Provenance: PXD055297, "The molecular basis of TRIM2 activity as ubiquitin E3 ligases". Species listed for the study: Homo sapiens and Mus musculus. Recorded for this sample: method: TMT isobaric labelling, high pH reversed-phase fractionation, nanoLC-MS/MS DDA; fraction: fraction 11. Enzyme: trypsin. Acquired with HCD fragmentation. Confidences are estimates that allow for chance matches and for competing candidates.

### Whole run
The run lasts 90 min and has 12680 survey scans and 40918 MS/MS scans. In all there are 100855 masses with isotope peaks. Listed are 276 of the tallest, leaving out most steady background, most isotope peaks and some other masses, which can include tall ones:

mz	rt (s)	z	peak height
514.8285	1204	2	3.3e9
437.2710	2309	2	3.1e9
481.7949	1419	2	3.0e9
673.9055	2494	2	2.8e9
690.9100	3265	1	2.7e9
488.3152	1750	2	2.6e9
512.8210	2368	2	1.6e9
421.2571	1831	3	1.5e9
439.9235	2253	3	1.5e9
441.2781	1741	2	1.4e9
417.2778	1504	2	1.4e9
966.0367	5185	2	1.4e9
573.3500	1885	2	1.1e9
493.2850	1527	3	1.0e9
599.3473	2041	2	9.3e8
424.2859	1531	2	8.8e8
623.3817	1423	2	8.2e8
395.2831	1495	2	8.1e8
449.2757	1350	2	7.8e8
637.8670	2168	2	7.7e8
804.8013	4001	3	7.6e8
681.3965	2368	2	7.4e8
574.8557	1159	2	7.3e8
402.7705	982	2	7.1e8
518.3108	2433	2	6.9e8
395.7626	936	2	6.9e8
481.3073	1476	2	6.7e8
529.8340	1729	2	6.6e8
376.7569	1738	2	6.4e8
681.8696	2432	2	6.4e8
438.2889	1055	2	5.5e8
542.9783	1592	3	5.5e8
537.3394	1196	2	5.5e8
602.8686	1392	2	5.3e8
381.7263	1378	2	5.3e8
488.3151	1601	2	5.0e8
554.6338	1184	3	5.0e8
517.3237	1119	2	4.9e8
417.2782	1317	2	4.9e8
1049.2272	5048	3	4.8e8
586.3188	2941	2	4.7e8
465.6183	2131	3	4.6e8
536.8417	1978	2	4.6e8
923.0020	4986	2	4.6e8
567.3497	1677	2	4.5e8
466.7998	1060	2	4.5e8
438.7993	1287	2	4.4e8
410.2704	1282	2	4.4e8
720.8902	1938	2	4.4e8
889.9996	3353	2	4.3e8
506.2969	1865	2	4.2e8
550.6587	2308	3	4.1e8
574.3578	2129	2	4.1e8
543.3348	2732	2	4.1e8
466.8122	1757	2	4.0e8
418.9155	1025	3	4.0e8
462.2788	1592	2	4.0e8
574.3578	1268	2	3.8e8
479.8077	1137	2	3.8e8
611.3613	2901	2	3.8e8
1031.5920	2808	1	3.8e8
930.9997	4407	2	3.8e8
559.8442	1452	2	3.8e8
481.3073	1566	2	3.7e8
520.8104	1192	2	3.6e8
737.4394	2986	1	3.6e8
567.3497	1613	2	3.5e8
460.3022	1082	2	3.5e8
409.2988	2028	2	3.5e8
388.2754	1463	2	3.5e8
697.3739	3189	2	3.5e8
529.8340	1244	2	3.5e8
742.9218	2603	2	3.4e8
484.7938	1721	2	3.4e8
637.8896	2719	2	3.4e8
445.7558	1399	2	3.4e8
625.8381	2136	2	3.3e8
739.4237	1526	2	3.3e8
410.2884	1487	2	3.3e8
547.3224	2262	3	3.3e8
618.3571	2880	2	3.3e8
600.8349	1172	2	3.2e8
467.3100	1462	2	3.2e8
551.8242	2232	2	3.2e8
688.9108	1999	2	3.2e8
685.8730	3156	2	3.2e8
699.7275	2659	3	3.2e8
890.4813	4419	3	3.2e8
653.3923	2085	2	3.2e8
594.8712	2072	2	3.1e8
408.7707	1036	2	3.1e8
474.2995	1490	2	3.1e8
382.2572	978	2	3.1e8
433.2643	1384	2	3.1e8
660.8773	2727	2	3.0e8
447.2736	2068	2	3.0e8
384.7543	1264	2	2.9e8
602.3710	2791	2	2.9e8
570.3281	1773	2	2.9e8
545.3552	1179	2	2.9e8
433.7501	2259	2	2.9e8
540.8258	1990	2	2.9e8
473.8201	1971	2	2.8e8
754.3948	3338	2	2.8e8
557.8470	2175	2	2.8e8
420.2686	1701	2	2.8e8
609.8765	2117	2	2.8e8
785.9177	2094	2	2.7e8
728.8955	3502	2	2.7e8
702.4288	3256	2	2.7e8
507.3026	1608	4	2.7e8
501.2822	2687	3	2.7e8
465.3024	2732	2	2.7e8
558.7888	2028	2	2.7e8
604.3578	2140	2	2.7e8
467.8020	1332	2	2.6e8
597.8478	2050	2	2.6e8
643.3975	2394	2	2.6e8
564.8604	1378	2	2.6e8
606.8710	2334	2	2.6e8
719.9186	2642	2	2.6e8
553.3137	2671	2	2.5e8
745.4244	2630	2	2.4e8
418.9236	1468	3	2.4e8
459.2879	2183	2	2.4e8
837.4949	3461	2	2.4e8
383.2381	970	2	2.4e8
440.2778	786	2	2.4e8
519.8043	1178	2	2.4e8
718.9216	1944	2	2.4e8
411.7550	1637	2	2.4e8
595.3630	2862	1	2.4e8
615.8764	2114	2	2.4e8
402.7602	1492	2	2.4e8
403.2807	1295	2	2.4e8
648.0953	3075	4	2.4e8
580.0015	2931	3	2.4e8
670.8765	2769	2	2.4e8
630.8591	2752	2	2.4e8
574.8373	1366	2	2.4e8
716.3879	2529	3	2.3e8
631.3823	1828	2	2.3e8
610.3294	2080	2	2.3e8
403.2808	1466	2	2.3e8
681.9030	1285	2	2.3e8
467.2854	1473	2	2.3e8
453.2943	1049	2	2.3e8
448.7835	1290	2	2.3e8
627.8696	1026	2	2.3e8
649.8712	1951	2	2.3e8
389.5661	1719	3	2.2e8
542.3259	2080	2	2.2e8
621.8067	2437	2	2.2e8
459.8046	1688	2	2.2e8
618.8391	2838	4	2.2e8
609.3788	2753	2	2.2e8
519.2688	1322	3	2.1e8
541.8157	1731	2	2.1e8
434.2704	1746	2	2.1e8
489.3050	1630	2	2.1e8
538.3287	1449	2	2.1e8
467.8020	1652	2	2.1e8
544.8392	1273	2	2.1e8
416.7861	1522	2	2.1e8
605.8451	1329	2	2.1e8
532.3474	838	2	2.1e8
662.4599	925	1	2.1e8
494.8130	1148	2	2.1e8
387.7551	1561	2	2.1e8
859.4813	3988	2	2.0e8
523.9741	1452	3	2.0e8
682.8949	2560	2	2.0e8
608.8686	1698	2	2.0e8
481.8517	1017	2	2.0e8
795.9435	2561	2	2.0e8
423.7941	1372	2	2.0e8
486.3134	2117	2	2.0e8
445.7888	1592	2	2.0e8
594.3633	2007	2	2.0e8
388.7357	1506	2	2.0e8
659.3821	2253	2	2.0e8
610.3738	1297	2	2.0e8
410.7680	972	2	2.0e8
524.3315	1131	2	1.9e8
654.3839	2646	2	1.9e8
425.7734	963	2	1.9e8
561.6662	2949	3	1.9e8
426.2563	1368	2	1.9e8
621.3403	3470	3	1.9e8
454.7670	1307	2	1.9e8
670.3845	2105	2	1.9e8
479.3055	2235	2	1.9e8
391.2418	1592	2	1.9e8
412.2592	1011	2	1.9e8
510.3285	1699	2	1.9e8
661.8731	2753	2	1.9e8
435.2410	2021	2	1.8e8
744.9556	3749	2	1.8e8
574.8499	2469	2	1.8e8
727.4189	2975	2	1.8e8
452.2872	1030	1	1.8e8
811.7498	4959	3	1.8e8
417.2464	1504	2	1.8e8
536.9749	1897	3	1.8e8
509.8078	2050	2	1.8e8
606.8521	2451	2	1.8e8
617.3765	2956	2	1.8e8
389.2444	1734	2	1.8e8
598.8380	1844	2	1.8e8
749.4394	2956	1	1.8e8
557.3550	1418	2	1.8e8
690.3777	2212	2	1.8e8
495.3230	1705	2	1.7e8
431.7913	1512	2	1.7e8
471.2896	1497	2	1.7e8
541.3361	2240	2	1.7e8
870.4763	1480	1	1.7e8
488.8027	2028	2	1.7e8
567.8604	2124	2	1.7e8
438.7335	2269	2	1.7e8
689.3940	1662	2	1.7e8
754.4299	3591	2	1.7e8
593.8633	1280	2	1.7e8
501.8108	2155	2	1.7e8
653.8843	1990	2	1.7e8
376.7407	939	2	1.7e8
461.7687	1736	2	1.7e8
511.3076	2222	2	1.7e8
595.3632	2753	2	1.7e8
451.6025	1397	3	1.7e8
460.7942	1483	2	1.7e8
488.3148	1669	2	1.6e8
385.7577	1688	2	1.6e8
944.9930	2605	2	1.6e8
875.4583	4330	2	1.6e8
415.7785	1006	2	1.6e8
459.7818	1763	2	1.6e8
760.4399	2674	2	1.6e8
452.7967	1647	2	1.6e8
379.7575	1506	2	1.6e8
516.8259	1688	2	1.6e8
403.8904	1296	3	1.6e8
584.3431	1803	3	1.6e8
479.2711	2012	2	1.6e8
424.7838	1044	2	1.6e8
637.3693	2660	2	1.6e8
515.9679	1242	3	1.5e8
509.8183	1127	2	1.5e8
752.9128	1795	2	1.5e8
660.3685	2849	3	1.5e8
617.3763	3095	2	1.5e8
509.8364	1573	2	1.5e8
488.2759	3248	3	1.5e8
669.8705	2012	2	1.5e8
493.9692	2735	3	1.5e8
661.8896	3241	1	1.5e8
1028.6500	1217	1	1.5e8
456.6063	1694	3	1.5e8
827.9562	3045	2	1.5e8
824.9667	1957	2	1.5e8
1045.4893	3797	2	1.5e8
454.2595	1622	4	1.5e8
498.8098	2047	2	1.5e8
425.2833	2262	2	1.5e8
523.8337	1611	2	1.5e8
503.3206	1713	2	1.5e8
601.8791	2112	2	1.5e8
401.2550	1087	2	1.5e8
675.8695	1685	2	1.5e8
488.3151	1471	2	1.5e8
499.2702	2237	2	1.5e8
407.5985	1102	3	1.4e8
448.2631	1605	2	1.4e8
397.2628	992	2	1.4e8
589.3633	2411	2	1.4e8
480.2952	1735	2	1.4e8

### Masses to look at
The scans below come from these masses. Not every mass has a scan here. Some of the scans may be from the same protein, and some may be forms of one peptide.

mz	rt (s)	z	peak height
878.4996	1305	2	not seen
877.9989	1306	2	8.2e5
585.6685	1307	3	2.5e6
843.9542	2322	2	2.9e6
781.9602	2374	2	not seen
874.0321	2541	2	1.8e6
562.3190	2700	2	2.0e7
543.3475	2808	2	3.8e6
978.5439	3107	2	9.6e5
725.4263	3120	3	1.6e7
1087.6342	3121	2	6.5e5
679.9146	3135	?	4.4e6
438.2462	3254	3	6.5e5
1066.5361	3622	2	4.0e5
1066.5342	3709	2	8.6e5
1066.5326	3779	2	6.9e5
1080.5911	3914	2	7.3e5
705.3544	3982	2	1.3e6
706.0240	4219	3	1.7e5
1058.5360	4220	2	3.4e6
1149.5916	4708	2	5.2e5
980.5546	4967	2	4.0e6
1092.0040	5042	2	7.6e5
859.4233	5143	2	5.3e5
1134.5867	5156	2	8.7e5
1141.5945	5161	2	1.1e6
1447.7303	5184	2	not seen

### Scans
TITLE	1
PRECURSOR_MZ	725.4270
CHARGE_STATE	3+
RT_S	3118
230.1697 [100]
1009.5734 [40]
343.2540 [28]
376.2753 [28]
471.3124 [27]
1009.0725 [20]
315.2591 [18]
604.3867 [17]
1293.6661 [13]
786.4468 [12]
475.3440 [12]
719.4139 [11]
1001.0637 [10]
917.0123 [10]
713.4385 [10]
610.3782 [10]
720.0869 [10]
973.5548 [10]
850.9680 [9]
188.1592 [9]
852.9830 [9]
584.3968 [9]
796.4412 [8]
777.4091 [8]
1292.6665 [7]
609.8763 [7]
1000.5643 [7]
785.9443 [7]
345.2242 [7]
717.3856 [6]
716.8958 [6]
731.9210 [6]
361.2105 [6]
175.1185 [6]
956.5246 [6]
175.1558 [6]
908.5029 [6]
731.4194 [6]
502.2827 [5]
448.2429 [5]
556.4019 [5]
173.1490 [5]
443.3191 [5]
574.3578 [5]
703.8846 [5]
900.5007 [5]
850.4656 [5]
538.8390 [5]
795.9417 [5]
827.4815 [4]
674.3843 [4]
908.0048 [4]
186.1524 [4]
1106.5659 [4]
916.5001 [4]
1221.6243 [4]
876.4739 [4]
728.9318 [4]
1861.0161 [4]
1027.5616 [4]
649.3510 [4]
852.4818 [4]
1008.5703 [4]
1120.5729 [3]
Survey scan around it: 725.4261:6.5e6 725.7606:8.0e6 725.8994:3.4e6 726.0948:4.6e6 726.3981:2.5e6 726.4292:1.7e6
Fragment assignments:
230.1697  tag ion
315.2591  a1
343.2540  b1
376.2753  y1
443.3191  a2
471.3124  b2
475.3440  y2
538.8390  y5^2+
556.4019  a3
574.3578  y6^2+
584.3968  b3
604.3867  y3
609.8763  y7^2+
610.3782  y7^2+ M+1
713.4385  b4
719.4139  y4
731.4194  y9^2+
731.9210  y9^2+ M+1
785.9443  b10^2+
786.4468  b10^2+ M+1
795.9417  y10^2+
796.4412  y10^2+ M+1
827.4815  b5
850.4656  b11^2+
850.9680  b11^2+ M+1
852.4818  y11^2+
908.0048  y12-NH3^2+
908.5029  y12-NH3^2+ M+1
956.5246  b6
1027.5616  b7
First choice: [+229.1629]-LQIENEAAK[+229.1629]DEVK[+229.1629]
Estimated confidence: 0.99
Source protein: Kinesin heavy chain isoform 5C (Kif5c, P28738)
Another precursor seems to contribute: [+229.1629]-TGNFQVTELGR, charge 2, m/z 725.90; its peaks: y1 175.1185, y3 345.2242, b3 502.2827, b4 649.3510, y6 674.3843, b5 777.4091, b6 876.4739, b8 1106.5659, y10 1120.5729

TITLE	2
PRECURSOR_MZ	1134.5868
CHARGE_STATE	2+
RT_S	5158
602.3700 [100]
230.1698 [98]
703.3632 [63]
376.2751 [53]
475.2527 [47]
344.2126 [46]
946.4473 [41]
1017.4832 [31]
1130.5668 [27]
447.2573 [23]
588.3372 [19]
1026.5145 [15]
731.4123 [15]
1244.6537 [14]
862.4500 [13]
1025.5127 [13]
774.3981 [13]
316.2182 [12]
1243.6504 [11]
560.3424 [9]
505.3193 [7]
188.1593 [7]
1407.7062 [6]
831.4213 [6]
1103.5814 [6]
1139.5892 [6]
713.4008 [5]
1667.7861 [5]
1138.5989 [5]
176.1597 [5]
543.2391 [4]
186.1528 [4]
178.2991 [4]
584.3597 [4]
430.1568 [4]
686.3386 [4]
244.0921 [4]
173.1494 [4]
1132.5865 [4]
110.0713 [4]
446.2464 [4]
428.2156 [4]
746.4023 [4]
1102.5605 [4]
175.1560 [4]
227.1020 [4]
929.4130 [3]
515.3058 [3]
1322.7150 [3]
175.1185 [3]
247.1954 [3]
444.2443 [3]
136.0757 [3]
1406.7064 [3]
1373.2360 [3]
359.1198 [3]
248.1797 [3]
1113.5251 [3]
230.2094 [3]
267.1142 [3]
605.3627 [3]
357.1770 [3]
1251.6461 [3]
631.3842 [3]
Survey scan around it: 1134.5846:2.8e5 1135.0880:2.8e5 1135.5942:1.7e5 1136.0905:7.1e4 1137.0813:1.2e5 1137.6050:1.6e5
Fragment assignments:
136.0757  imm. Y
227.1020  EP internal
230.1698  tag ion
244.0921  DAG internal
316.2182  a1
344.2126  b1
357.1770  IDAG internal
359.1198  DAGD internal
376.2751  y1
447.2573  a2
475.2527  b2
505.3193  y2
560.3424  a3
584.3597  y3-H2O
588.3372  b3
602.3700  y3
686.3386  b4-NH3
703.3632  b4
713.4008  y4-H2O
731.4123  y4
746.4023  a5
774.3981  b5
831.4213  b6
862.4500  y5
929.4130  b7-NH3
946.4473  b7
1017.4832  b8
1025.5127  y6
1026.5145  y6 M+1
1130.5668  b9
1138.5989  y7
1243.6504  b10
1244.6537  b10 M+1
1322.7150  y9
1406.7064  b11
First choice: [+229.1629]-NMIDAGDALIYMEPEK[+229.1629]
Estimated confidence: 0.99
Source protein: Leucine--tRNA ligase, cytoplasmic (Lars1, Q8BMJ2)

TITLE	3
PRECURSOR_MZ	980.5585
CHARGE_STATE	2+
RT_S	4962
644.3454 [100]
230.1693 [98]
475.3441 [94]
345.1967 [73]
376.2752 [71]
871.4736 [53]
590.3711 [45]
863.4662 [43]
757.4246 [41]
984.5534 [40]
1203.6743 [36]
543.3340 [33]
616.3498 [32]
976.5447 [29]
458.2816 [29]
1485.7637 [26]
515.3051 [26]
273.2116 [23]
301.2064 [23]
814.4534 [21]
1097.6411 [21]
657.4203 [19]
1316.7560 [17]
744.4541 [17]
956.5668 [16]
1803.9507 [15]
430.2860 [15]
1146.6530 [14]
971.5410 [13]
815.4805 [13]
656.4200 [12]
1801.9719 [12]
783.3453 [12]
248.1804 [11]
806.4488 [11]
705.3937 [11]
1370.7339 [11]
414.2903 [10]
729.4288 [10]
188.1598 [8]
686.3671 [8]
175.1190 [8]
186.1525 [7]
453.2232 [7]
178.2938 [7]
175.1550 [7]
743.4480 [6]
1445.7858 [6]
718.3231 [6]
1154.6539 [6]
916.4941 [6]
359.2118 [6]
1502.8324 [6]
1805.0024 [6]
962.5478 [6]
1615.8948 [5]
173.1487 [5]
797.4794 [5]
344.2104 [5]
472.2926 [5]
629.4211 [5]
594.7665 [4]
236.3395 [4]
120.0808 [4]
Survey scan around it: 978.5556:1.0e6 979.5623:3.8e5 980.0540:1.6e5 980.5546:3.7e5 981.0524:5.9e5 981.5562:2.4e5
Fragment assignments:
230.1693  tag ion
345.1967  b1
376.2752  y1
430.2860  a2
458.2816  b2
475.3441  y2
515.3051  b3
590.3711  y3
616.3498  a4
644.3454  b4
705.3937  y4
729.4288  a5
757.4246  b5
806.4488  y5
814.4534  b6
863.4662  y6
871.4736  b7
956.5668  a8
971.5410  precursor-H2O^2+
976.5447  y7
984.5534  b8
1097.6411  b9
1146.6530  y9
1154.6539  b10
1203.6743  y10
1316.7560  y11
1370.7339  b12
1445.7858  y12
1485.7637  b13
1502.8324  y13
1615.8948  y14
First choice: [+229.1629]-DLGEIGGIIGTN[+0.9840]DVK[+229.1629]
Estimated confidence: 0.99
Source protein: Kinesin heavy chain isoform 5C (Kif5c, P28738)

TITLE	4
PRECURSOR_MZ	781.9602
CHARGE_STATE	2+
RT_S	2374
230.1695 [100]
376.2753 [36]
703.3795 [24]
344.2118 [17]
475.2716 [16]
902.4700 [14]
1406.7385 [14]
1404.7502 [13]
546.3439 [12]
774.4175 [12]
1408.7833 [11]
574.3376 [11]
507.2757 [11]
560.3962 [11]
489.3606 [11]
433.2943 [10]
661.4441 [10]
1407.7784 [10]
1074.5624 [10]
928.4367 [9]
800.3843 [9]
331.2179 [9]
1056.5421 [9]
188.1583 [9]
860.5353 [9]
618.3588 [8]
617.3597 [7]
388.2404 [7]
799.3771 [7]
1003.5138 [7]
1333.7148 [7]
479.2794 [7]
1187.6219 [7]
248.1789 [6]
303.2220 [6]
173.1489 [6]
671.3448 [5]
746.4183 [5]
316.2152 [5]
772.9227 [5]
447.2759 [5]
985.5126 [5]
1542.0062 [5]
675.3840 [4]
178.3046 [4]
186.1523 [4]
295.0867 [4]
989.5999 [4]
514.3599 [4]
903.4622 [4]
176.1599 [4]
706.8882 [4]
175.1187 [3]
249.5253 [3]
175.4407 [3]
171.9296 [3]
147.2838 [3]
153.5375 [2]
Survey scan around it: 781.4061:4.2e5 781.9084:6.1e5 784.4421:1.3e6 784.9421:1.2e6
Fragment assignments:
230.1695  tag ion
303.2220  a1
331.2179  b1
376.2753  y1
388.2404  b2
447.2759  a3
475.2716  b3
489.3606  y2
546.3439  a4
560.3962  y3
574.3376  b4
661.4441  y4
675.3840  a5
703.3795  b5
746.4183  a6
774.4175  b6
860.5353  y6
902.4700  b7
985.5126  b8-H2O
1003.5138  b8
1056.5421  b9-H2O
1074.5624  b9
First choice: [+229.1629]-TGSVEAQTALK[+229.1629]
Estimated confidence: 0.99
Source protein: Synaptotagmin-13 (Syt13, Q9EQT6)

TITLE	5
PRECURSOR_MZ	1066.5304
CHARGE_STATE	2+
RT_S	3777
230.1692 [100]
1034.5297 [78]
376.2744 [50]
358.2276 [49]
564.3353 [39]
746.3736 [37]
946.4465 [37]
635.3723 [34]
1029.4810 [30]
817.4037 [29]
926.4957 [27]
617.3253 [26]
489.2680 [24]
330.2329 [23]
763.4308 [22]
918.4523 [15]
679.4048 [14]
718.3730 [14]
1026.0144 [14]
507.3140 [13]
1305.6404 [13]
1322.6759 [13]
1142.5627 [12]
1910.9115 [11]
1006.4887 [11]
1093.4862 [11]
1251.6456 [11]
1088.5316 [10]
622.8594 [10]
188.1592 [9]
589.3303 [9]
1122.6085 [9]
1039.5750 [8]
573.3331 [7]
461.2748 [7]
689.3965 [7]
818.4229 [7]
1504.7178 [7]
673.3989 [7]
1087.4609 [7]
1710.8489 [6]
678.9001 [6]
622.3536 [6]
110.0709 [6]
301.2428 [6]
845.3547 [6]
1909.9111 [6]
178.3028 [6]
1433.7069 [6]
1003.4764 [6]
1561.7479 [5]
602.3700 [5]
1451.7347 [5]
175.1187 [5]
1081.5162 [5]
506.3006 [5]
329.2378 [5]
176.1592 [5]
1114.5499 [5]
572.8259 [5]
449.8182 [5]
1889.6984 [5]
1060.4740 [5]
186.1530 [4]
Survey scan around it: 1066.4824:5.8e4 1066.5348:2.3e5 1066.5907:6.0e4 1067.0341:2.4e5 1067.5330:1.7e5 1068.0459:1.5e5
Fragment assignments:
230.1692  tag ion
330.2329  a1
358.2276  b1
376.2744  y1
461.2748  a2
489.2680  b2
507.3140  y2
564.3353  y3
589.3303  a3
617.3253  b3
635.3723  y4
718.3730  a4
746.3736  b4
763.4308  y5
817.4037  b5
918.4523  a6
926.4957  y6
946.4465  b6
1029.4810  b7-CH4SO
1034.5297  precursor-CH4SO^2+
1039.5750  y7
1093.4862  b7
1122.6085  y8-CH4SO
1142.5627  b8-CH4SO
1451.7347  y11-CH4SO
1504.7178  b11-CH4SO
1561.7479  b12-CH4SO
First choice: [+229.1629]-QMQEAEM[+15.9949]IYQAGMK[+229.1629]
Estimated confidence: 0.99
Source protein: Protein sel-1 homolog 1 (Sel1l, Q9Z2G6)

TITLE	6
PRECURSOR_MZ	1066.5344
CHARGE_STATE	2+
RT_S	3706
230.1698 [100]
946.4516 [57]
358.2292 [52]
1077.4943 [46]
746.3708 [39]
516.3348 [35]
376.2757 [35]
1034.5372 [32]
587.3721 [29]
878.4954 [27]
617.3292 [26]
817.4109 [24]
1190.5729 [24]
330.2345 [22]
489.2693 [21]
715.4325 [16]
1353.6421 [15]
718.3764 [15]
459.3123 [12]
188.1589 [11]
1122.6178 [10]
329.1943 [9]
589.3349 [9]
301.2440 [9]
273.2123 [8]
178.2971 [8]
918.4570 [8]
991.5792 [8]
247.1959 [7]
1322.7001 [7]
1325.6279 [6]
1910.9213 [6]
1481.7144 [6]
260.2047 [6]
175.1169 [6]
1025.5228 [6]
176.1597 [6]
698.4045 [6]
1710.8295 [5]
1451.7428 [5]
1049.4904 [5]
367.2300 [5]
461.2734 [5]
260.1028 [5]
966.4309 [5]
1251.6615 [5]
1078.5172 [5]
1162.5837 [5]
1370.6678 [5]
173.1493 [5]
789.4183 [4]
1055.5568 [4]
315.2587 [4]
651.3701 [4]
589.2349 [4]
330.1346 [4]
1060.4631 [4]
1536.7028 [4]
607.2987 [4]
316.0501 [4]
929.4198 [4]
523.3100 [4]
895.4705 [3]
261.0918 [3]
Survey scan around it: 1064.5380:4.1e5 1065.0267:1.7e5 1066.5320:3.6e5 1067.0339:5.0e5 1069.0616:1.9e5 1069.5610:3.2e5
The same precursor as scan 5. A modification may sit on another residue here, which would move the fragments between the two sites. Recurring here: scan 5's b1, b2, b3, b4, b5, b6 and y1.
Fragment assignments:
230.1698  tag ion
261.0918  EM internal
330.2345  a1
358.2292  b1
376.2757  y1
459.3123  y2-CH4SO
461.2734  a2
489.2693  b2
516.3348  y3-CH4SO
523.3100  y2
587.3721  y4-CH4SO
589.3349  a3
617.3292  b3
651.3701  y4
715.4325  y5-CH4SO
718.3764  a4
746.3708  b4
789.4183  a5
817.4109  b5
878.4954  y6-CH4SO
918.4570  a6
929.4198  b6-NH3
946.4516  b6
991.5792  y7-CH4SO
1034.5372  precursor-CH4SO^2+
1049.4904  a7
1060.4631  b7-NH3
1077.4943  b7
1122.6178  y8-CH4SO
1162.5837  a8
1190.5729  b8
1251.6615  y9-CH4SO
1322.7001  y10-CH4SO
1353.6421  b9
1451.7428  y11-CH4SO
First choice: [+229.1629]-QMQEAEMIYQAGM[+15.9949]K[+229.1629]
Estimated confidence: 0.99
Source protein: Protein sel-1 homolog 1 (Sel1l, Q9Z2G6)

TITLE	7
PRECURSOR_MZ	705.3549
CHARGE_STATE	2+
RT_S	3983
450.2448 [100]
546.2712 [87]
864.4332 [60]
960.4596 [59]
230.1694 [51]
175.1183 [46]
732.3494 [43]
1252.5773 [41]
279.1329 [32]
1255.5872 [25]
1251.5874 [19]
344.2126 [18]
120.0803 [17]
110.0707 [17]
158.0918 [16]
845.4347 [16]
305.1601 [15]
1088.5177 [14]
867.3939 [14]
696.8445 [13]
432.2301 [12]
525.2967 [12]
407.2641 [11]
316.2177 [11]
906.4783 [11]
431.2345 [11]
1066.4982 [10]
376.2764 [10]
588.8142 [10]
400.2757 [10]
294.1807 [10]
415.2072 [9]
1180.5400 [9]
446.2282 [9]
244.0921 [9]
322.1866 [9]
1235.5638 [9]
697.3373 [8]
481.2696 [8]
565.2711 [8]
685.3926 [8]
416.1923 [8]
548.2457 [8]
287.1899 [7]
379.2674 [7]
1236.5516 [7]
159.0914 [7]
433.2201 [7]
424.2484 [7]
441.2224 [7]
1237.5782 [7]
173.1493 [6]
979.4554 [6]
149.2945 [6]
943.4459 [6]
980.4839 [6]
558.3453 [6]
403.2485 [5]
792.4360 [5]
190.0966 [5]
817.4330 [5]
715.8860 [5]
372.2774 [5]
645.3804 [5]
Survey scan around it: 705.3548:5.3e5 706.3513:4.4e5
Fragment assignments:
120.0803  imm. F
158.0918  y1-NH3
159.0914  imm. W
175.1183  y1
230.1694  tag ion
244.0921  DQ internal
305.1601  y2-NH3
316.2177  a1
322.1866  y2
344.2126  b1
403.2485  a2
433.2201  y3-NH3
450.2448  y3
546.2712  b3
548.2457  y4-NH3
565.2711  y4
696.8445  precursor-NH3^2+
732.3494  b4
817.4330  a5
845.4347  b5
864.4332  y6
960.4596  b6
979.4554  y7
1066.4982  y8
1088.5177  b7
First choice: [+229.1629]-NSDWIDQFR
Estimated confidence: 0.99
Source protein: C-Jun-amino-terminal kinase-interacting protein 1 (Mapk8ip1, Q9WVI9)

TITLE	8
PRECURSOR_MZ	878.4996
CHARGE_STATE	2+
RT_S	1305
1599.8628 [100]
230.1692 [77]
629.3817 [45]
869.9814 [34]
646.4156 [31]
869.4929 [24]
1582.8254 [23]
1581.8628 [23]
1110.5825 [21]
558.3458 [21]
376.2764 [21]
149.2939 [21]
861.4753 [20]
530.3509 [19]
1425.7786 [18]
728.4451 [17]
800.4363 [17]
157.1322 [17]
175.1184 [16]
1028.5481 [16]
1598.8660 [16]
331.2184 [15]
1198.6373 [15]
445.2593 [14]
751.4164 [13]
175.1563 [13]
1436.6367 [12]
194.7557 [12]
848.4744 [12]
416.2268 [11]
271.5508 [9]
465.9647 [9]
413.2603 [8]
Fragment assignments:
175.1184  y1
230.1692  tag ion
331.2184  b1
445.2593  b2
530.3509  a3
558.3458  b3
629.3817  b4
646.4156  y3
728.4451  b5
848.4744  b6-NH3
869.4929  precursor-NH3^2+
First choice: [+229.1629]-TNLAVHEDK[+229.1629]NR at M+1
Estimated confidence: 0.98
Source protein: Kinesin heavy chain isoform 5C (Kif5c, P28738)

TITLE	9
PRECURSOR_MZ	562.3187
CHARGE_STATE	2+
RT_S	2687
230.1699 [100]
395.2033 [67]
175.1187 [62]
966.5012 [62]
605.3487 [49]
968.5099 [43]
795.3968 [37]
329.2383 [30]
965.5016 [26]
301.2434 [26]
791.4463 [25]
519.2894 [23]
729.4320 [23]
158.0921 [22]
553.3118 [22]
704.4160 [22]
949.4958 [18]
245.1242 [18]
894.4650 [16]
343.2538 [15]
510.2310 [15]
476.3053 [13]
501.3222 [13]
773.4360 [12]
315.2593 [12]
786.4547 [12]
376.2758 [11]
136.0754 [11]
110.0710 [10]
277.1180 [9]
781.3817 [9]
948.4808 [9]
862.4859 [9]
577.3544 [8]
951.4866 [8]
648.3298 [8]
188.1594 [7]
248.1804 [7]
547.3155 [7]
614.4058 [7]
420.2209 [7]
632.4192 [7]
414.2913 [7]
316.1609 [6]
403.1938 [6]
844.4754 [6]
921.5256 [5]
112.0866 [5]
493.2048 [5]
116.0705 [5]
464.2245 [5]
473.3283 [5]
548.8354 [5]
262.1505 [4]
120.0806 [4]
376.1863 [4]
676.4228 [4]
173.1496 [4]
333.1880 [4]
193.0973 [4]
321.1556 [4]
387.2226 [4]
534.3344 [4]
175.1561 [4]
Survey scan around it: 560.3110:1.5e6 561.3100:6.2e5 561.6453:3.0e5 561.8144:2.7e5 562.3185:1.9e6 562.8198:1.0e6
Fragment assignments:
112.0866  imm. R-NH3
120.0806  imm. F
158.0921  y1-NH3
175.1187  y1
230.1699  tag ion
245.1242  y2-NH3
262.1505  y2
277.1180  FE internal
301.2434  a1
316.1609  y3-NH3
329.2383  b1
333.1880  y3
376.1863  FEV internal
403.1938  y4-NH3
420.2209  y4
476.3053  b2
519.2894  y5
553.3118  precursor-H2O^2+
577.3544  a3
605.3487  b3
648.3298  y6
676.4228  a4
704.4160  b4
773.4360  b5-H2O
791.4463  b5
795.3968  y7
844.4754  b6-H2O
862.4859  b6
First choice: [+229.1629]-VFEVSASR
Estimated confidence: 0.99
Source protein: Leucine--tRNA ligase, cytoplasmic (Lars1, Q8BMJ2)

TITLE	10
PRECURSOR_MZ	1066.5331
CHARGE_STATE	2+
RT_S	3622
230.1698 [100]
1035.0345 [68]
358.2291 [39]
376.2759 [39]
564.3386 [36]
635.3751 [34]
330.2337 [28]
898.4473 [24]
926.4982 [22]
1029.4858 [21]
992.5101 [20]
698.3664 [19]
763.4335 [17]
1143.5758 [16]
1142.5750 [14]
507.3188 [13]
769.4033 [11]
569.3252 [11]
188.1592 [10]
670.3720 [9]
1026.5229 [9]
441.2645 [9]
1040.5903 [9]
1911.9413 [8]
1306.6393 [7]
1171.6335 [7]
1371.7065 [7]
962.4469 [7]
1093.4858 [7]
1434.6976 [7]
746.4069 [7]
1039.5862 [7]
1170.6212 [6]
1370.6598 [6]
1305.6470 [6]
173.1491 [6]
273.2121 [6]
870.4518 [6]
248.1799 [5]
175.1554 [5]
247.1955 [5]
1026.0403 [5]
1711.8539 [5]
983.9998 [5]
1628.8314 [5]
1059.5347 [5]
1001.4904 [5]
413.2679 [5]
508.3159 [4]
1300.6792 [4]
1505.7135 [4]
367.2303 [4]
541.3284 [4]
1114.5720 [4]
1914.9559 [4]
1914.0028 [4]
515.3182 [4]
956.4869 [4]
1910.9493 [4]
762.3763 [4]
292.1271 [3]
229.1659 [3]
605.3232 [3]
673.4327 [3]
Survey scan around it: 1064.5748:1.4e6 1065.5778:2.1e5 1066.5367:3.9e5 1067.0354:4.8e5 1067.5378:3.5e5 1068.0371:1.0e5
Same precursor as scan 5, but 3 min earlier. A modification may sit on another residue here, which would move the fragments between the two sites. The peaks in common include scan 5's b7, y1, y2, y3, y4, y5, y6 and y7.
Fragment assignments:
230.1698  tag ion
330.2337  a1
358.2291  b1
376.2759  y1
441.2645  b2-CH4SO
507.3188  y2
564.3386  y3
569.3252  b3-CH4SO
605.3232  a3
635.3751  y4
698.3664  b4-CH4SO
746.4069  y5-NH3
763.4335  y5
769.4033  b5-CH4SO
898.4473  b6-CH4SO
926.4982  y6
962.4469  b6
1029.4858  b7-CH4SO
1039.5862  y7
1040.5903  y7 M+1
1093.4858  b7
1142.5750  b8-CH4SO
1143.5758  b8-CH4SO M+1
1170.6212  y8
1171.6335  y8 M+1
First choice: [+229.1629]-QM[+15.9949]QEAEMIYQAGMK[+229.1629]
Estimated confidence: 0.99
Source protein: Protein sel-1 homolog 1 (Sel1l, Q9Z2G6)

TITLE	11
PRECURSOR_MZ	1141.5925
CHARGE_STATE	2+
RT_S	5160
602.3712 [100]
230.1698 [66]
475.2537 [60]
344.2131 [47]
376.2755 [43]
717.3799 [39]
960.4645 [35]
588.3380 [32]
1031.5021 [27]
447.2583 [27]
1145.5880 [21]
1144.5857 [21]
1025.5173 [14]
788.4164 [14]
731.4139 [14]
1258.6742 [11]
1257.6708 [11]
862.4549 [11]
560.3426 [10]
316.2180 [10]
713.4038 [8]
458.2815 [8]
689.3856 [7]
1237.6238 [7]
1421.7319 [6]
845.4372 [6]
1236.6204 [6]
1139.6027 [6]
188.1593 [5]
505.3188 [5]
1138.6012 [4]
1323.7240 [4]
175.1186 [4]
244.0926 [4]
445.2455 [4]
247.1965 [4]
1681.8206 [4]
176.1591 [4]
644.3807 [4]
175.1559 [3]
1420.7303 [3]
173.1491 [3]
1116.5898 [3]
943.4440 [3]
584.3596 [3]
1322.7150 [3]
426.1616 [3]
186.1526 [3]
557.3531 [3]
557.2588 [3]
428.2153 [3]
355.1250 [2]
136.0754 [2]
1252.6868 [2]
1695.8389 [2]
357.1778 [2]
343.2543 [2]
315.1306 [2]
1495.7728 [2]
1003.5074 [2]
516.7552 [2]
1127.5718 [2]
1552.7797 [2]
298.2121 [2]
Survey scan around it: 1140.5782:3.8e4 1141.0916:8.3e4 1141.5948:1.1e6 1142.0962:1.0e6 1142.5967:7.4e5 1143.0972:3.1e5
Fragment assignments:
136.0754  imm. Y
230.1698  tag ion
244.0926  AGD internal
298.2121  ALI internal
315.1306  AGDA internal
316.2180  a1
344.2131  b1
357.1778  GDAL internal
376.2755  y1
447.2583  a2
475.2537  b2
505.3188  y2
560.3426  a3
584.3596  y3-H2O
588.3380  b3
602.3712  y3
689.3856  a4
713.4038  y4-H2O
717.3799  b4
731.4139  y4
788.4164  b5
845.4372  b6
862.4549  y5
943.4440  b7-NH3
960.4645  b7
1003.5074  a8
1025.5173  y6
1031.5021  b8
1116.5898  a9
1138.6012  y7
1139.6027  y7 M+1
1144.5857  b9
1145.5880  b9 M+1
1257.6708  b10
1258.6742  b10 M+1
1322.7150  y9
1323.7240  y9 M+1
1420.7303  b11
First choice: [+229.1629]-NMIEAGDALIYMEPEK[+229.1629]
Estimated confidence: 0.99
Source protein: a variant or close relative of Leucine--tRNA ligase, cytoplasmic (Lars1, Q8BMJ2)

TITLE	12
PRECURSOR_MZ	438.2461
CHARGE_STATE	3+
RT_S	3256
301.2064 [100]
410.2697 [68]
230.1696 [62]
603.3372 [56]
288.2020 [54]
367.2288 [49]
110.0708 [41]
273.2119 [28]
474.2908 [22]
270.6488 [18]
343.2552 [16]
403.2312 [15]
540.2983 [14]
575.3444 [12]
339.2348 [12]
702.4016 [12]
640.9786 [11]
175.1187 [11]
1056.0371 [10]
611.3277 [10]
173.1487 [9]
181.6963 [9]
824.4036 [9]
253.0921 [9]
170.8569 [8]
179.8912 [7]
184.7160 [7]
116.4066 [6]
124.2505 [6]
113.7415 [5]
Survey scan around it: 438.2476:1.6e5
Fragment assignments:
110.0708  imm. H
175.1187  y1
230.1696  tag ion
253.0921  HD internal
270.6488  y4^2+
288.2020  y2
343.2552  b1
403.2312  y3
474.2908  b2
575.3444  a3
603.3372  b3
611.3277  y5
702.4016  b4
First choice: [+229.1629]-LMEVAHDLR
Estimated confidence: 0.99
Source protein: Leucine--tRNA ligase, cytoplasmic (Lars1, Q8BMJ2)

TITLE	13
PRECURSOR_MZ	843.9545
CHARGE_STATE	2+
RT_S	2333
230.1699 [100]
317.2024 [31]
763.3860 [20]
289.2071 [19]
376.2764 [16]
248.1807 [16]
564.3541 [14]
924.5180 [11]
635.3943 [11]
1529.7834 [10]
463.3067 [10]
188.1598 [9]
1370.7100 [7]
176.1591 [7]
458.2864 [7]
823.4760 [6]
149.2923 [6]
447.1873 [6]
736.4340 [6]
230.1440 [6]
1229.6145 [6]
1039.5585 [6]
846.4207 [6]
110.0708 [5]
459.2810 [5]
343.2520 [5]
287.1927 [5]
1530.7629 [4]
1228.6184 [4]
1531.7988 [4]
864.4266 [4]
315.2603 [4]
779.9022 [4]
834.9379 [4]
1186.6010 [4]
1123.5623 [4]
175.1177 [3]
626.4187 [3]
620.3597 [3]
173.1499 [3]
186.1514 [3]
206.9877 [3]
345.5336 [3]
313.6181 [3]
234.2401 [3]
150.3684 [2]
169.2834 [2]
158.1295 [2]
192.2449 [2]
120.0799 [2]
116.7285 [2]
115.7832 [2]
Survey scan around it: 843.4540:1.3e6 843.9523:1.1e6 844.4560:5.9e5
Fragment assignments:
120.0799  imm. F
230.1699  tag ion
289.2071  a1
317.2024  b1
376.2764  y1
447.1873  PSFD internal
463.3067  y2
564.3541  y3
635.3943  y4
736.4340  y5
763.3860  b5
823.4760  y6
834.9379  precursor-H2O^2+
846.4207  b6-H2O
864.4266  b6
924.5180  y7
1039.5585  y8
1123.5623  b9
1186.6010  y9
1370.7100  y11
First choice: [+229.1629]-SPSFDTSTATSK[+229.1629]
Estimated confidence: 0.99
Source protein: Protein dispatched homolog 2 (Disp2, Q8CIP5)

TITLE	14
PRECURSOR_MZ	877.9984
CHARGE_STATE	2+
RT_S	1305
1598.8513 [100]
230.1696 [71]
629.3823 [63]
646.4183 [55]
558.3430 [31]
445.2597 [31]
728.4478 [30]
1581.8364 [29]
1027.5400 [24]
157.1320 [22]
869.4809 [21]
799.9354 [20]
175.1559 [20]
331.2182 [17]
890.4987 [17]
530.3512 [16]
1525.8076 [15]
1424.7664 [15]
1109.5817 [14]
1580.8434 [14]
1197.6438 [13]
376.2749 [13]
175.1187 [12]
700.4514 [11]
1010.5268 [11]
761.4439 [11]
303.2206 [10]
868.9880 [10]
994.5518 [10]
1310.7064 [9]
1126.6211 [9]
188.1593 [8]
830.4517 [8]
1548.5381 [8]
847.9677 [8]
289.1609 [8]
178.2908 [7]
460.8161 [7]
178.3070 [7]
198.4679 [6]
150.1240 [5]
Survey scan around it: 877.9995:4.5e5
Fragment assignments:
175.1187  y1
230.1696  tag ion
289.1609  y2
303.2206  a1
331.2182  b1
445.2597  b2
530.3512  a3
558.3430  b3
629.3823  b4
646.4183  y3
700.4514  a5
728.4478  b5
761.4439  y4
868.9880  precursor-H2O^2+
869.4809  precursor-NH3^2+
890.4987  y5
994.5518  b7
1010.5268  y6-NH3
1027.5400  y6
1109.5817  b8
1126.6211  y7
1197.6438  y8
1424.7664  y10
First choice: [+229.1629]-TNLAVHEDK[+229.1629]NR
Estimated confidence: 0.99
Source protein: Kinesin heavy chain isoform 5C (Kif5c, P28738)

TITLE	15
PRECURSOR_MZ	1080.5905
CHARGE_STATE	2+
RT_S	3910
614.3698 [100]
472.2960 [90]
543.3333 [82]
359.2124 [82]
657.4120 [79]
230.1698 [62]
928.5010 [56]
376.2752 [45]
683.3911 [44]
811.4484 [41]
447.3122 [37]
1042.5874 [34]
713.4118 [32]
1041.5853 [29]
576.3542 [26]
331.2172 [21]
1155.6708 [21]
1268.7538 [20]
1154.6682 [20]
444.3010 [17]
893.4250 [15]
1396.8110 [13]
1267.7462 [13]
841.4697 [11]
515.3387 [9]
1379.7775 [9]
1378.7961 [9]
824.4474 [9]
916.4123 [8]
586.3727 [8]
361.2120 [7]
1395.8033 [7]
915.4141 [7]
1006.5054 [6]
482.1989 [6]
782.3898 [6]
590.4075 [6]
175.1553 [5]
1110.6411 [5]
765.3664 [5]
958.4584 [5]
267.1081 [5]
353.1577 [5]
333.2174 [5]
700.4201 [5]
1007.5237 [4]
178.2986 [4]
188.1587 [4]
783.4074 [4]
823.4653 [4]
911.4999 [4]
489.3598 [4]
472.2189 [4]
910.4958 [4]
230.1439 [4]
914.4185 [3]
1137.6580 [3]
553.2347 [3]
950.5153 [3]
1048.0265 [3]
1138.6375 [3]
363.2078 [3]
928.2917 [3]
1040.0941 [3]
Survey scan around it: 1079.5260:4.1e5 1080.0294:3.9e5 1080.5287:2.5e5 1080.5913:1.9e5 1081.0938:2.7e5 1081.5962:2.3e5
Fragment assignments:
230.1698  tag ion
267.1081  HE internal
331.2172  a1
353.1577  SQH internal
359.2124  b1
376.2752  y1
444.3010  a2
447.3122  y2
472.2960  b2
482.1989  SQHE internal
515.3387  a3
543.3333  b3
576.3542  y3
586.3727  a4
614.3698  b4
713.4118  y4
765.3664  b5
823.4653  y5-H2O
824.4474  y5-NH3
841.4697  y5
893.4250  b6
910.4958  y6-H2O
911.4999  y6-H2O M+1
928.5010  y6
1006.5054  b7
1041.5853  y7
1042.5874  y7 M+1
1154.6682  y8
1155.6708  y8 M+1
1267.7462  y9
1268.7538  y9 M+1
1378.7961  y10-NH3
1395.8033  y10
First choice: [+229.1629]-ELAAC[+47.9847]QLLISQHEAK[+229.1629]
Estimated confidence: 0.90
Source protein: Kinesin heavy chain isoform 5C (Kif5c, P28738)

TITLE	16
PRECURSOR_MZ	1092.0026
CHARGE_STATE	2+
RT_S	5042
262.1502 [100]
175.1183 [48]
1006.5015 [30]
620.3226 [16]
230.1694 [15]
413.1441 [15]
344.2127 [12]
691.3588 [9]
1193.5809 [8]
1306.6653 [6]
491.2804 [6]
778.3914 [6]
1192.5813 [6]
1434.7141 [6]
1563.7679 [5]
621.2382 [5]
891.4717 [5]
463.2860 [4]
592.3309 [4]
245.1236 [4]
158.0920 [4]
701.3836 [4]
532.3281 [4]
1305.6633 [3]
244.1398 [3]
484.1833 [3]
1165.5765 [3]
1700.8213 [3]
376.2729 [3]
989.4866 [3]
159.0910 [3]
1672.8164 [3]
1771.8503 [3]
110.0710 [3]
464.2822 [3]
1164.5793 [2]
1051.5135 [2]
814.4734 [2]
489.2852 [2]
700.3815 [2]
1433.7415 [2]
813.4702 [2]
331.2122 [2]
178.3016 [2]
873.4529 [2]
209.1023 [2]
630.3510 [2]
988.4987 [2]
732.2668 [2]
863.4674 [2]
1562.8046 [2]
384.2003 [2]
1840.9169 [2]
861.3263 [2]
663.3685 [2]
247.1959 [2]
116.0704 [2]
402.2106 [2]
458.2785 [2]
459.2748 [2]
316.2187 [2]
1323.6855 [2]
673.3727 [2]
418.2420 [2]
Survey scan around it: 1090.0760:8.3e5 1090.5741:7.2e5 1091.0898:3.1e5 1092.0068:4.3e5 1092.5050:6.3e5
Fragment assignments:
110.0710  imm. H
158.0920  y1-NH3
159.0910  imm. W
175.1183  y1
209.1023  HA internal
230.1694  tag ion
244.1398  y2-H2O
245.1236  y2-NH3
262.1502  y2
316.2187  a1
344.2127  b1
413.1441  y3
463.2860  a2
484.1833  y4
491.2804  b2
592.3309  a3
620.3226  b3
621.2382  y5
663.3685  a4
691.3588  b4
732.2668  y6-H2O
778.3914  b5
891.4717  b6
988.4987  b7-H2O
1006.5015  b7
1164.5793  a8
1165.5765  a8 M+1
1192.5813  b8
1193.5809  b8 M+1
1305.6633  b9
First choice: [+229.1629]-NFEASLDWLQEHAC[+47.9847]SR
Estimated confidence: 0.90
Source protein: Leucine--tRNA ligase, cytoplasmic (Lars1, Q8BMJ2)

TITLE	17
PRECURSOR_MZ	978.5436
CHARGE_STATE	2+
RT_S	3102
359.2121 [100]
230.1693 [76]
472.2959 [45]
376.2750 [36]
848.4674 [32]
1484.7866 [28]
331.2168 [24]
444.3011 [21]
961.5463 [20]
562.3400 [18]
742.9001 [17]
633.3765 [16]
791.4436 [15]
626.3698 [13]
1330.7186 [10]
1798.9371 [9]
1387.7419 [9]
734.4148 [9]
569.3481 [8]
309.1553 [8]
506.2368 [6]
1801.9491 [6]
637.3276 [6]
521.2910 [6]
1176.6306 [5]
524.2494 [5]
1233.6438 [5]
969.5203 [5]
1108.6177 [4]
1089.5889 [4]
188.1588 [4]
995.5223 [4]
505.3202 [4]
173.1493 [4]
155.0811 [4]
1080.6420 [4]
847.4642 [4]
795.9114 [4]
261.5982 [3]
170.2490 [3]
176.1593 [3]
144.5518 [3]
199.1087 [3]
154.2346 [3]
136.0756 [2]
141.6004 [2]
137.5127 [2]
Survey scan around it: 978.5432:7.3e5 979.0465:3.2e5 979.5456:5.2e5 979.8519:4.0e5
Fragment assignments:
155.0811  PG internal
230.1693  tag ion
309.1553  PGPG internal
331.2168  a1
359.2121  b1
376.2750  y1
444.3011  a2
472.2959  b2
505.3202  y2
562.3400  y3
569.3481  b3
626.3698  b4
633.3765  y4
734.4148  y5
742.9001  y14^2+
791.4436  y6
848.4674  y7
961.5463  y8
995.5223  b8
1108.6177  b9
1176.6306  y10
1233.6438  y11
1330.7186  y12
1387.7419  y13
1484.7866  y14
First choice: [+229.1629]-ELPGPGSQLGGTAGEK[+229.1629]
Estimated confidence: 0.99
Source protein: Translation initiation factor eIF2B subunit delta (Eif2b4, Q61749)

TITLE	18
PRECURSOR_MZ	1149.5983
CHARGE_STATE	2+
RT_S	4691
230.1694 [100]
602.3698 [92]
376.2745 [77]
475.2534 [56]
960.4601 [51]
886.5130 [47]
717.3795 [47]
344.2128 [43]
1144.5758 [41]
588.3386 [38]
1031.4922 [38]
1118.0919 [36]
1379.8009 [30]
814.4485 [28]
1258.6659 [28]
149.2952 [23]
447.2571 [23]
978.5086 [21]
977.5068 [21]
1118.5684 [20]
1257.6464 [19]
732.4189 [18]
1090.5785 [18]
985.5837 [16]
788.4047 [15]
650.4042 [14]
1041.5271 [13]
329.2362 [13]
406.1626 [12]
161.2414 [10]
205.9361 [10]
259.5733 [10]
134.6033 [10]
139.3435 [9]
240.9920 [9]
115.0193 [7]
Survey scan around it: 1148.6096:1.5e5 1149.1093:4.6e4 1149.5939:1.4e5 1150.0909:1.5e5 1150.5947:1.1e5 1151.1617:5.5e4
Compared with scan 11, the neutral mass is about 16.01 Da heavier. Recurring here: scan 11's b4, b5, b7, b8, b9, b10, y1 and y3. Shifted by that mass: that scan's y6 to 1041.5271.
Fragment assignments:
230.1694  tag ion
344.2128  b1
376.2745  y1
447.2571  a2
475.2534  b2
588.3386  b3
602.3698  y3
717.3795  b4
788.4047  b5
814.4485  y5-CH4SO
960.4601  b7
977.5068  y6-CH4SO
978.5086  y6-CH4SO M+1
1031.4922  b8
1041.5271  y6
1144.5758  b9
1257.6464  b10
First choice: [+229.1629]-NMIEAGDALIYM[+15.9949]EPEK[+229.1629]
Estimated confidence: 0.90
Source protein: a variant or close relative of Leucine--tRNA ligase, cytoplasmic (Lars1, Q8BMJ2)

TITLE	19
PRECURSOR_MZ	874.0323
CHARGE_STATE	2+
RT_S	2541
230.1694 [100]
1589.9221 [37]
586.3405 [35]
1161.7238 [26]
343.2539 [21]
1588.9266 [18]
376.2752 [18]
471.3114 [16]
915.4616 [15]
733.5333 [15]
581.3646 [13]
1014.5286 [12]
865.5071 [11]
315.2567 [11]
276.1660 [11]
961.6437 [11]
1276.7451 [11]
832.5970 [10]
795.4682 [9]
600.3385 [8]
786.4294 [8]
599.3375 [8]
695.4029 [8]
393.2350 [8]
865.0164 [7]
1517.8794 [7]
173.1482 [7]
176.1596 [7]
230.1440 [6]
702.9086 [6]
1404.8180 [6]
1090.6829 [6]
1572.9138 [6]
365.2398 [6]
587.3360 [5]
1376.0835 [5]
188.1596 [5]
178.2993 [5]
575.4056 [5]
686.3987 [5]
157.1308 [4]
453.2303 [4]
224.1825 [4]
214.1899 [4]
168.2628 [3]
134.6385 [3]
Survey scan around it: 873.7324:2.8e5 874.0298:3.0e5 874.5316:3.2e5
Fragment assignments:
230.1694  tag ion
315.2567  a1
343.2539  b1
376.2752  y1
471.3114  b2
581.3646  y6^2+
586.3405  b3
686.3987  b8^2+
702.9086  y8^2+
733.5333  y2
832.5970  y3
915.4616  b6
961.6437  y4
1014.5286  b7
1090.6829  y5
1161.7238  y6
1276.7451  y7
1404.8180  y8
First choice: [+229.1629]-LQDAEEVK[+229.1629]K[+229.1629]
Estimated confidence: 0.99
Source protein: Kinesin heavy chain isoform 5C (Kif5c, P28738)

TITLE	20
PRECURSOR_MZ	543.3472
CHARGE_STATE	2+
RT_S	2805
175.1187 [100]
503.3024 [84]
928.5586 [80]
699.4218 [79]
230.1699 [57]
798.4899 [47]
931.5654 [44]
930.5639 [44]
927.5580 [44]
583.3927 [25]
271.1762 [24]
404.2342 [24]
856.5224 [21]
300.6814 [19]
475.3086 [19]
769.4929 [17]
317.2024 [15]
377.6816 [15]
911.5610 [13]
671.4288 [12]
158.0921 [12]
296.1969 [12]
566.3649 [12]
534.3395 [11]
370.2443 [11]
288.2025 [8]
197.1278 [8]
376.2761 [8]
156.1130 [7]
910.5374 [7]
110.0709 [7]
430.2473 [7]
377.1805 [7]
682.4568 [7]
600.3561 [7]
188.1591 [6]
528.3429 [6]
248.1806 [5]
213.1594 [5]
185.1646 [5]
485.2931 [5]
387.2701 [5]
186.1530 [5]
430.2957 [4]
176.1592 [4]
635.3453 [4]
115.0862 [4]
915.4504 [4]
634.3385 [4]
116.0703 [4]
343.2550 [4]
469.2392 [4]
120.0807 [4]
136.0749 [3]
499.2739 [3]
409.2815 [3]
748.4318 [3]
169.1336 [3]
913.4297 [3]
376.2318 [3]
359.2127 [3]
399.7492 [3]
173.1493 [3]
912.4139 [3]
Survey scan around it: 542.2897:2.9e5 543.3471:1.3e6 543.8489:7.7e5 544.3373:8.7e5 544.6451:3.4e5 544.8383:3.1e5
Fragment assignments:
158.0921  y1-NH3
169.1336  VP-CO internal
175.1187  y1
185.1646  VL-CO internal
197.1278  VP internal
213.1594  VL internal
230.1699  tag ion
271.1762  y2-NH3
288.2025  y2
296.1969  VPV internal
317.2024  b1
370.2443  y3-NH3
387.2701  y3
404.2342  b2
409.2815  PVVL internal
475.3086  a3
485.2931  b3-H2O
503.3024  b3
534.3395  precursor-H2O^2+
566.3649  y5-NH3
583.3927  y5
600.3561  b4
671.4288  a5
682.4568  y6
699.4218  b5
769.4929  y7
798.4899  b6
First choice: [+229.1629]-SSVPVVLR
Estimated confidence: 0.99
Source protein: Translation initiation factor eIF2B subunit delta (Eif2b4, Q61749)

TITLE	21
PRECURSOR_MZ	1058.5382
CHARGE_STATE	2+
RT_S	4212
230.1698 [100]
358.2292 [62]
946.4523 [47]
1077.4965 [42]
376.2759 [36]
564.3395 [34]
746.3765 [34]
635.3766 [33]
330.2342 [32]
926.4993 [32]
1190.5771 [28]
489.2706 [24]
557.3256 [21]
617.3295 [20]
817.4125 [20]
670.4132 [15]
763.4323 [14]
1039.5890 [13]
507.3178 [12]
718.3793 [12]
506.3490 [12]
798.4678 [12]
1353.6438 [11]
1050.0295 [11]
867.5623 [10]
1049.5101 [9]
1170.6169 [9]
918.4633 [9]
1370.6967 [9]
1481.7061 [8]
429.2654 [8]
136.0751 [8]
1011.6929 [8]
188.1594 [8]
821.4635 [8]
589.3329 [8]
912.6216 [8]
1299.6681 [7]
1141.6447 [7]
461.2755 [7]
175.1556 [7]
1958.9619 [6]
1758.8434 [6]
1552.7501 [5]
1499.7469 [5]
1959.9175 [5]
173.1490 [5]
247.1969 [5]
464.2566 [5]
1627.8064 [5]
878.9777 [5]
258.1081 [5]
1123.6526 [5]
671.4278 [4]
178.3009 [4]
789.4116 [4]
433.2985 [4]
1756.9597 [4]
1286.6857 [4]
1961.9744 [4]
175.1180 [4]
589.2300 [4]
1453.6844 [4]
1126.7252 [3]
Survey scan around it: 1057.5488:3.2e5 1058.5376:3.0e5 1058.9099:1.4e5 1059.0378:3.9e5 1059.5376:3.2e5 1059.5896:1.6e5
Against scan 5, the neutral mass is about 15.98 Da lighter. Recurring here: scan 5's b6, y1, y2, y3, y4, y5, y6 and y7. Moved by the same mass: that scan's b7 to 1077.4965.
Fragment assignments:
136.0751  imm. Y
230.1698  tag ion
258.1081  QE internal
330.2342  a1
358.2292  b1
376.2759  y1
461.2755  a2
489.2706  b2
507.3178  y2
564.3395  y3
589.3329  a3
617.3295  b3
635.3766  y4
718.3793  a4
746.3765  b4
763.4323  y5
789.4116  a5
817.4125  b5
918.4633  a6
926.4993  y6
946.4523  b6
1039.5890  y7
1050.0295  precursor-NH3^2+
1077.4965  b7
1170.6169  y8
1190.5771  b8
1299.6681  y9
1353.6438  b9
1370.6967  y10
1481.7061  b10
1499.7469  y11
1552.7501  b11
1627.8064  y12
1758.8434  y13
First choice: [+229.1629]-QMQEAEMIYQAGMK[+229.1629]
Estimated confidence: 0.99
Source protein: Protein sel-1 homolog 1 (Sel1l, Q9Z2G6)

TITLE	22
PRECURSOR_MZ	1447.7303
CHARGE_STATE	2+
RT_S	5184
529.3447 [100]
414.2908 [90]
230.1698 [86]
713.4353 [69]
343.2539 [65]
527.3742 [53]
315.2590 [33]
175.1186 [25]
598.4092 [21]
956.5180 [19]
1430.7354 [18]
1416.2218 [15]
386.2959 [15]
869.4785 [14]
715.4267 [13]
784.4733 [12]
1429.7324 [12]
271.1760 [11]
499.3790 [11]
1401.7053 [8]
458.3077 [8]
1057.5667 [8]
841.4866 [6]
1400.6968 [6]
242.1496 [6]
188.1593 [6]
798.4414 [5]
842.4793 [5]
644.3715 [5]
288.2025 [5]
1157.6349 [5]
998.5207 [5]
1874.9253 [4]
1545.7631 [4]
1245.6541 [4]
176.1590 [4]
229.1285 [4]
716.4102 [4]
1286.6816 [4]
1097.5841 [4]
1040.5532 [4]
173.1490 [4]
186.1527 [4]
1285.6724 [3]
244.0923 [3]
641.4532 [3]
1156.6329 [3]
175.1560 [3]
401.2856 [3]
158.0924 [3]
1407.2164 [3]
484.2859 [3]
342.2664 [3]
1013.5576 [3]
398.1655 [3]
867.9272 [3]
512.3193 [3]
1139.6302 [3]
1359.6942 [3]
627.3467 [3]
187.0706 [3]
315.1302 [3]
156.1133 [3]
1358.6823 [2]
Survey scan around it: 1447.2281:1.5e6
Fragment assignments:
158.0924  y1-NH3
175.1186  y1
187.0706  AD internal
230.1698  tag ion
242.1496  AGI internal
244.0923  DAG internal
271.1760  y2-NH3
288.2025  y2
315.1302  ADAG internal
315.2590  a1
343.2539  b1
386.2959  a2
401.2856  y3
414.2908  b2
458.3077  y4
499.3790  a3
512.3193  y5-NH3
527.3742  b3
529.3447  y5
598.4092  b4
627.3467  y6-NH3
644.3715  y6
713.4353  b5
784.4733  b6
798.4414  y8-CH4SO
841.4866  b7
869.4785  y9-CH4SO
956.5180  b8
998.5207  y10-CH4SO
1057.5667  b9
1097.5841  y11-CH4SO
1156.6329  b10
1157.6349  b10 M+1
1285.6724  b11
1286.6816  b11 M+1
1400.6968  b12
1401.7053  b12 M+1
1429.7324  y14-CH4SO
1430.7354  y14-CH4SO M+1
First choice: [+229.1629]-LALADAGDTVEDANFVEAM[+15.9949]ADAGILR at M+1
Estimated confidence: 0.99
Source protein: Leucine--tRNA ligase, cytoplasmic (Lars1, Q8BMJ2)

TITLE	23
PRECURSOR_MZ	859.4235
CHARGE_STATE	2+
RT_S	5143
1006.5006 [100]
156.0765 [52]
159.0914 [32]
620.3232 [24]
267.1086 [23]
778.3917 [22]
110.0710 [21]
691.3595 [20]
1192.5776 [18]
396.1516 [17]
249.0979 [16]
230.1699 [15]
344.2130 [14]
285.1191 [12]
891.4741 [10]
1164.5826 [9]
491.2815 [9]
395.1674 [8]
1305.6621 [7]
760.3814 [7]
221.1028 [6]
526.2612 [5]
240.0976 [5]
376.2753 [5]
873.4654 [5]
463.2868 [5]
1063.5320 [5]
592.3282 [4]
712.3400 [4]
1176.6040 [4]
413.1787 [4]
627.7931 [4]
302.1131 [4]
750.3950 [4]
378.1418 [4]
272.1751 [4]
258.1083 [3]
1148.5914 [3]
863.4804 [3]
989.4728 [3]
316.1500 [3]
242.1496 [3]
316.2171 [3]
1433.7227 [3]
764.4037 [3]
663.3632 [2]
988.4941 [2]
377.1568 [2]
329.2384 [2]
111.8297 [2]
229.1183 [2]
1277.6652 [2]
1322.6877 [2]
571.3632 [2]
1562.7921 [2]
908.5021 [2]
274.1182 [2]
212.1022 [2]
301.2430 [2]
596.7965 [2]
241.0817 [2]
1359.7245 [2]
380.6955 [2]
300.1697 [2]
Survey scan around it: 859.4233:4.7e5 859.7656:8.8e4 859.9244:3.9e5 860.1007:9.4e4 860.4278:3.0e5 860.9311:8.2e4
Compared with scan 16, this peptide measures about 465.16 Da lighter. Shared peaks include scan 16's b2, b3, b4, b5, b6, b7, b8 and b9. Shifted by that mass: scan 16's y5 to 156.0765 (y1 here).
Fragment assignments:
110.0710  imm. H
156.0765  y1
159.0914  imm. W
229.1183  LD internal
230.1699  tag ion
240.0976  QE-H2O internal
242.1496  LQ internal
258.1083  QE internal
267.1086  y2-H2O
272.1751  WL-CO internal
274.1182  DW-CO internal
285.1191  y2
300.1697  WL internal
302.1131  DW internal
316.1500  SLD internal
316.2171  a1
344.2130  b1
395.1674  y3-H2O
396.1516  y3-NH3
413.1787  y3
463.2868  a2
491.2815  b2
526.2612  y4
592.3282  a3
620.3232  b3
663.3632  a4
691.3595  b4
712.3400  y5
750.3950  a5
760.3814  b5-H2O
778.3917  b5
863.4804  a6
873.4654  b6-H2O
891.4741  b6
988.4941  b7-H2O
989.4728  b7-NH3
1006.5006  b7
1164.5826  a8
1192.5776  b8
1277.6652  a9
1305.6621  b9
1433.7227  b10
First choice: [+229.1629]-NFEASLDWLQEH
Estimated confidence: 0.99
Source protein: Leucine--tRNA ligase, cytoplasmic (Lars1, Q8BMJ2)

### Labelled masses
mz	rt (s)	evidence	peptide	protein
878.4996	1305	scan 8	[+229.1629]-TNLAVHEDK[+229.1629]NR at M+1	Kif5c
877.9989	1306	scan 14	[+229.1629]-TNLAVHEDK[+229.1629]NR	Kif5c
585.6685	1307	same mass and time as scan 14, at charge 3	[+229.1629]-TNLAVHEDK[+229.1629]NR	Kif5c
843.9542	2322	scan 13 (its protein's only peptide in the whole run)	[+229.1629]-SPSFDTSTATSK[+229.1629]	Disp2 (rests on one peptide)
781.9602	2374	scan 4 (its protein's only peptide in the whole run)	[+229.1629]-TGSVEAQTALK[+229.1629]	Syt13 (rests on one peptide)
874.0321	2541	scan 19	[+229.1629]-LQDAEEVK[+229.1629]K[+229.1629]	Kif5c
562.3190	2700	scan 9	[+229.1629]-VFEVSASR	Lars1
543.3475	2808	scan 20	[+229.1629]-SSVPVVLR	Eif2b4
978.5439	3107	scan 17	[+229.1629]-ELPGPGSQLGGTAGEK[+229.1629]	Eif2b4
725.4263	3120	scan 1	[+229.1629]-LQIENEAAK[+229.1629]DEVK[+229.1629]	Kif5c
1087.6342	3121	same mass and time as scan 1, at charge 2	[+229.1629]-LQIENEAAK[+229.1629]DEVK[+229.1629]	Kif5c
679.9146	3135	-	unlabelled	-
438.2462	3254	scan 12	[+229.1629]-LMEVAHDLR	Lars1
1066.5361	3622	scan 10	[+229.1629]-QM[+15.9949]QEAEMIYQAGMK[+229.1629]	Sel1l
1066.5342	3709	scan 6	[+229.1629]-QMQEAEMIYQAGM[+15.9949]K[+229.1629]	Sel1l
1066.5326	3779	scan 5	[+229.1629]-QMQEAEM[+15.9949]IYQAGMK[+229.1629]	Sel1l
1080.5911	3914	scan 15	[+229.1629]-ELAAC[+47.9847]QLLISQHEAK[+229.1629]	Kif5c
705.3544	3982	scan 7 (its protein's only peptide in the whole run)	[+229.1629]-NSDWIDQFR	Mapk8ip1 (rests on one peptide)
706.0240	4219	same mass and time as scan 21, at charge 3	[+229.1629]-QMQEAEMIYQAGMK[+229.1629]	Sel1l
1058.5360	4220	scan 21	[+229.1629]-QMQEAEMIYQAGMK[+229.1629]	Sel1l
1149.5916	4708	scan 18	[+229.1629]-NMIEAGDALIYM[+15.9949]EPEK[+229.1629]	a variant or close relative of Lars1
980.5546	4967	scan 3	[+229.1629]-DLGEIGGIIGTN[+0.9840]DVK[+229.1629]	Kif5c
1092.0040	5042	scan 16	[+229.1629]-NFEASLDWLQEHAC[+47.9847]SR	Lars1
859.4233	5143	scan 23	[+229.1629]-NFEASLDWLQEH	Lars1
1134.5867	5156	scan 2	[+229.1629]-NMIDAGDALIYMEPEK[+229.1629]	Lars1
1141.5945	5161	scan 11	[+229.1629]-NMIEAGDALIYMEPEK[+229.1629]	a variant or close relative of Lars1
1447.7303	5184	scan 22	[+229.1629]-LALADAGDTVEDANFVEAM[+15.9949]ADAGILR at M+1	Lars1

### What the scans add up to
- Scans 1, 3, 8, 14, 15 and 19: 5 peptides of Kinesin heavy chain isoform 5C (Kif5c, P28738). These scans cover residues 152-162, 472-484, 556-570, 624-638 and 692-700 of its 956 residues.
- Scans 2, 9, 11, 12, 16, 18, 22 and 23: 7 peptides of Leucine--tRNA ligase, cytoplasmic (Lars1, Q8BMJ2) or of its close relatives.
- Scans 17 and 20: 2 peptides of Translation initiation factor eIF2B subunit delta (Eif2b4, Q61749). These scans cover residues 75-90 and 511-518 of its 524 residues.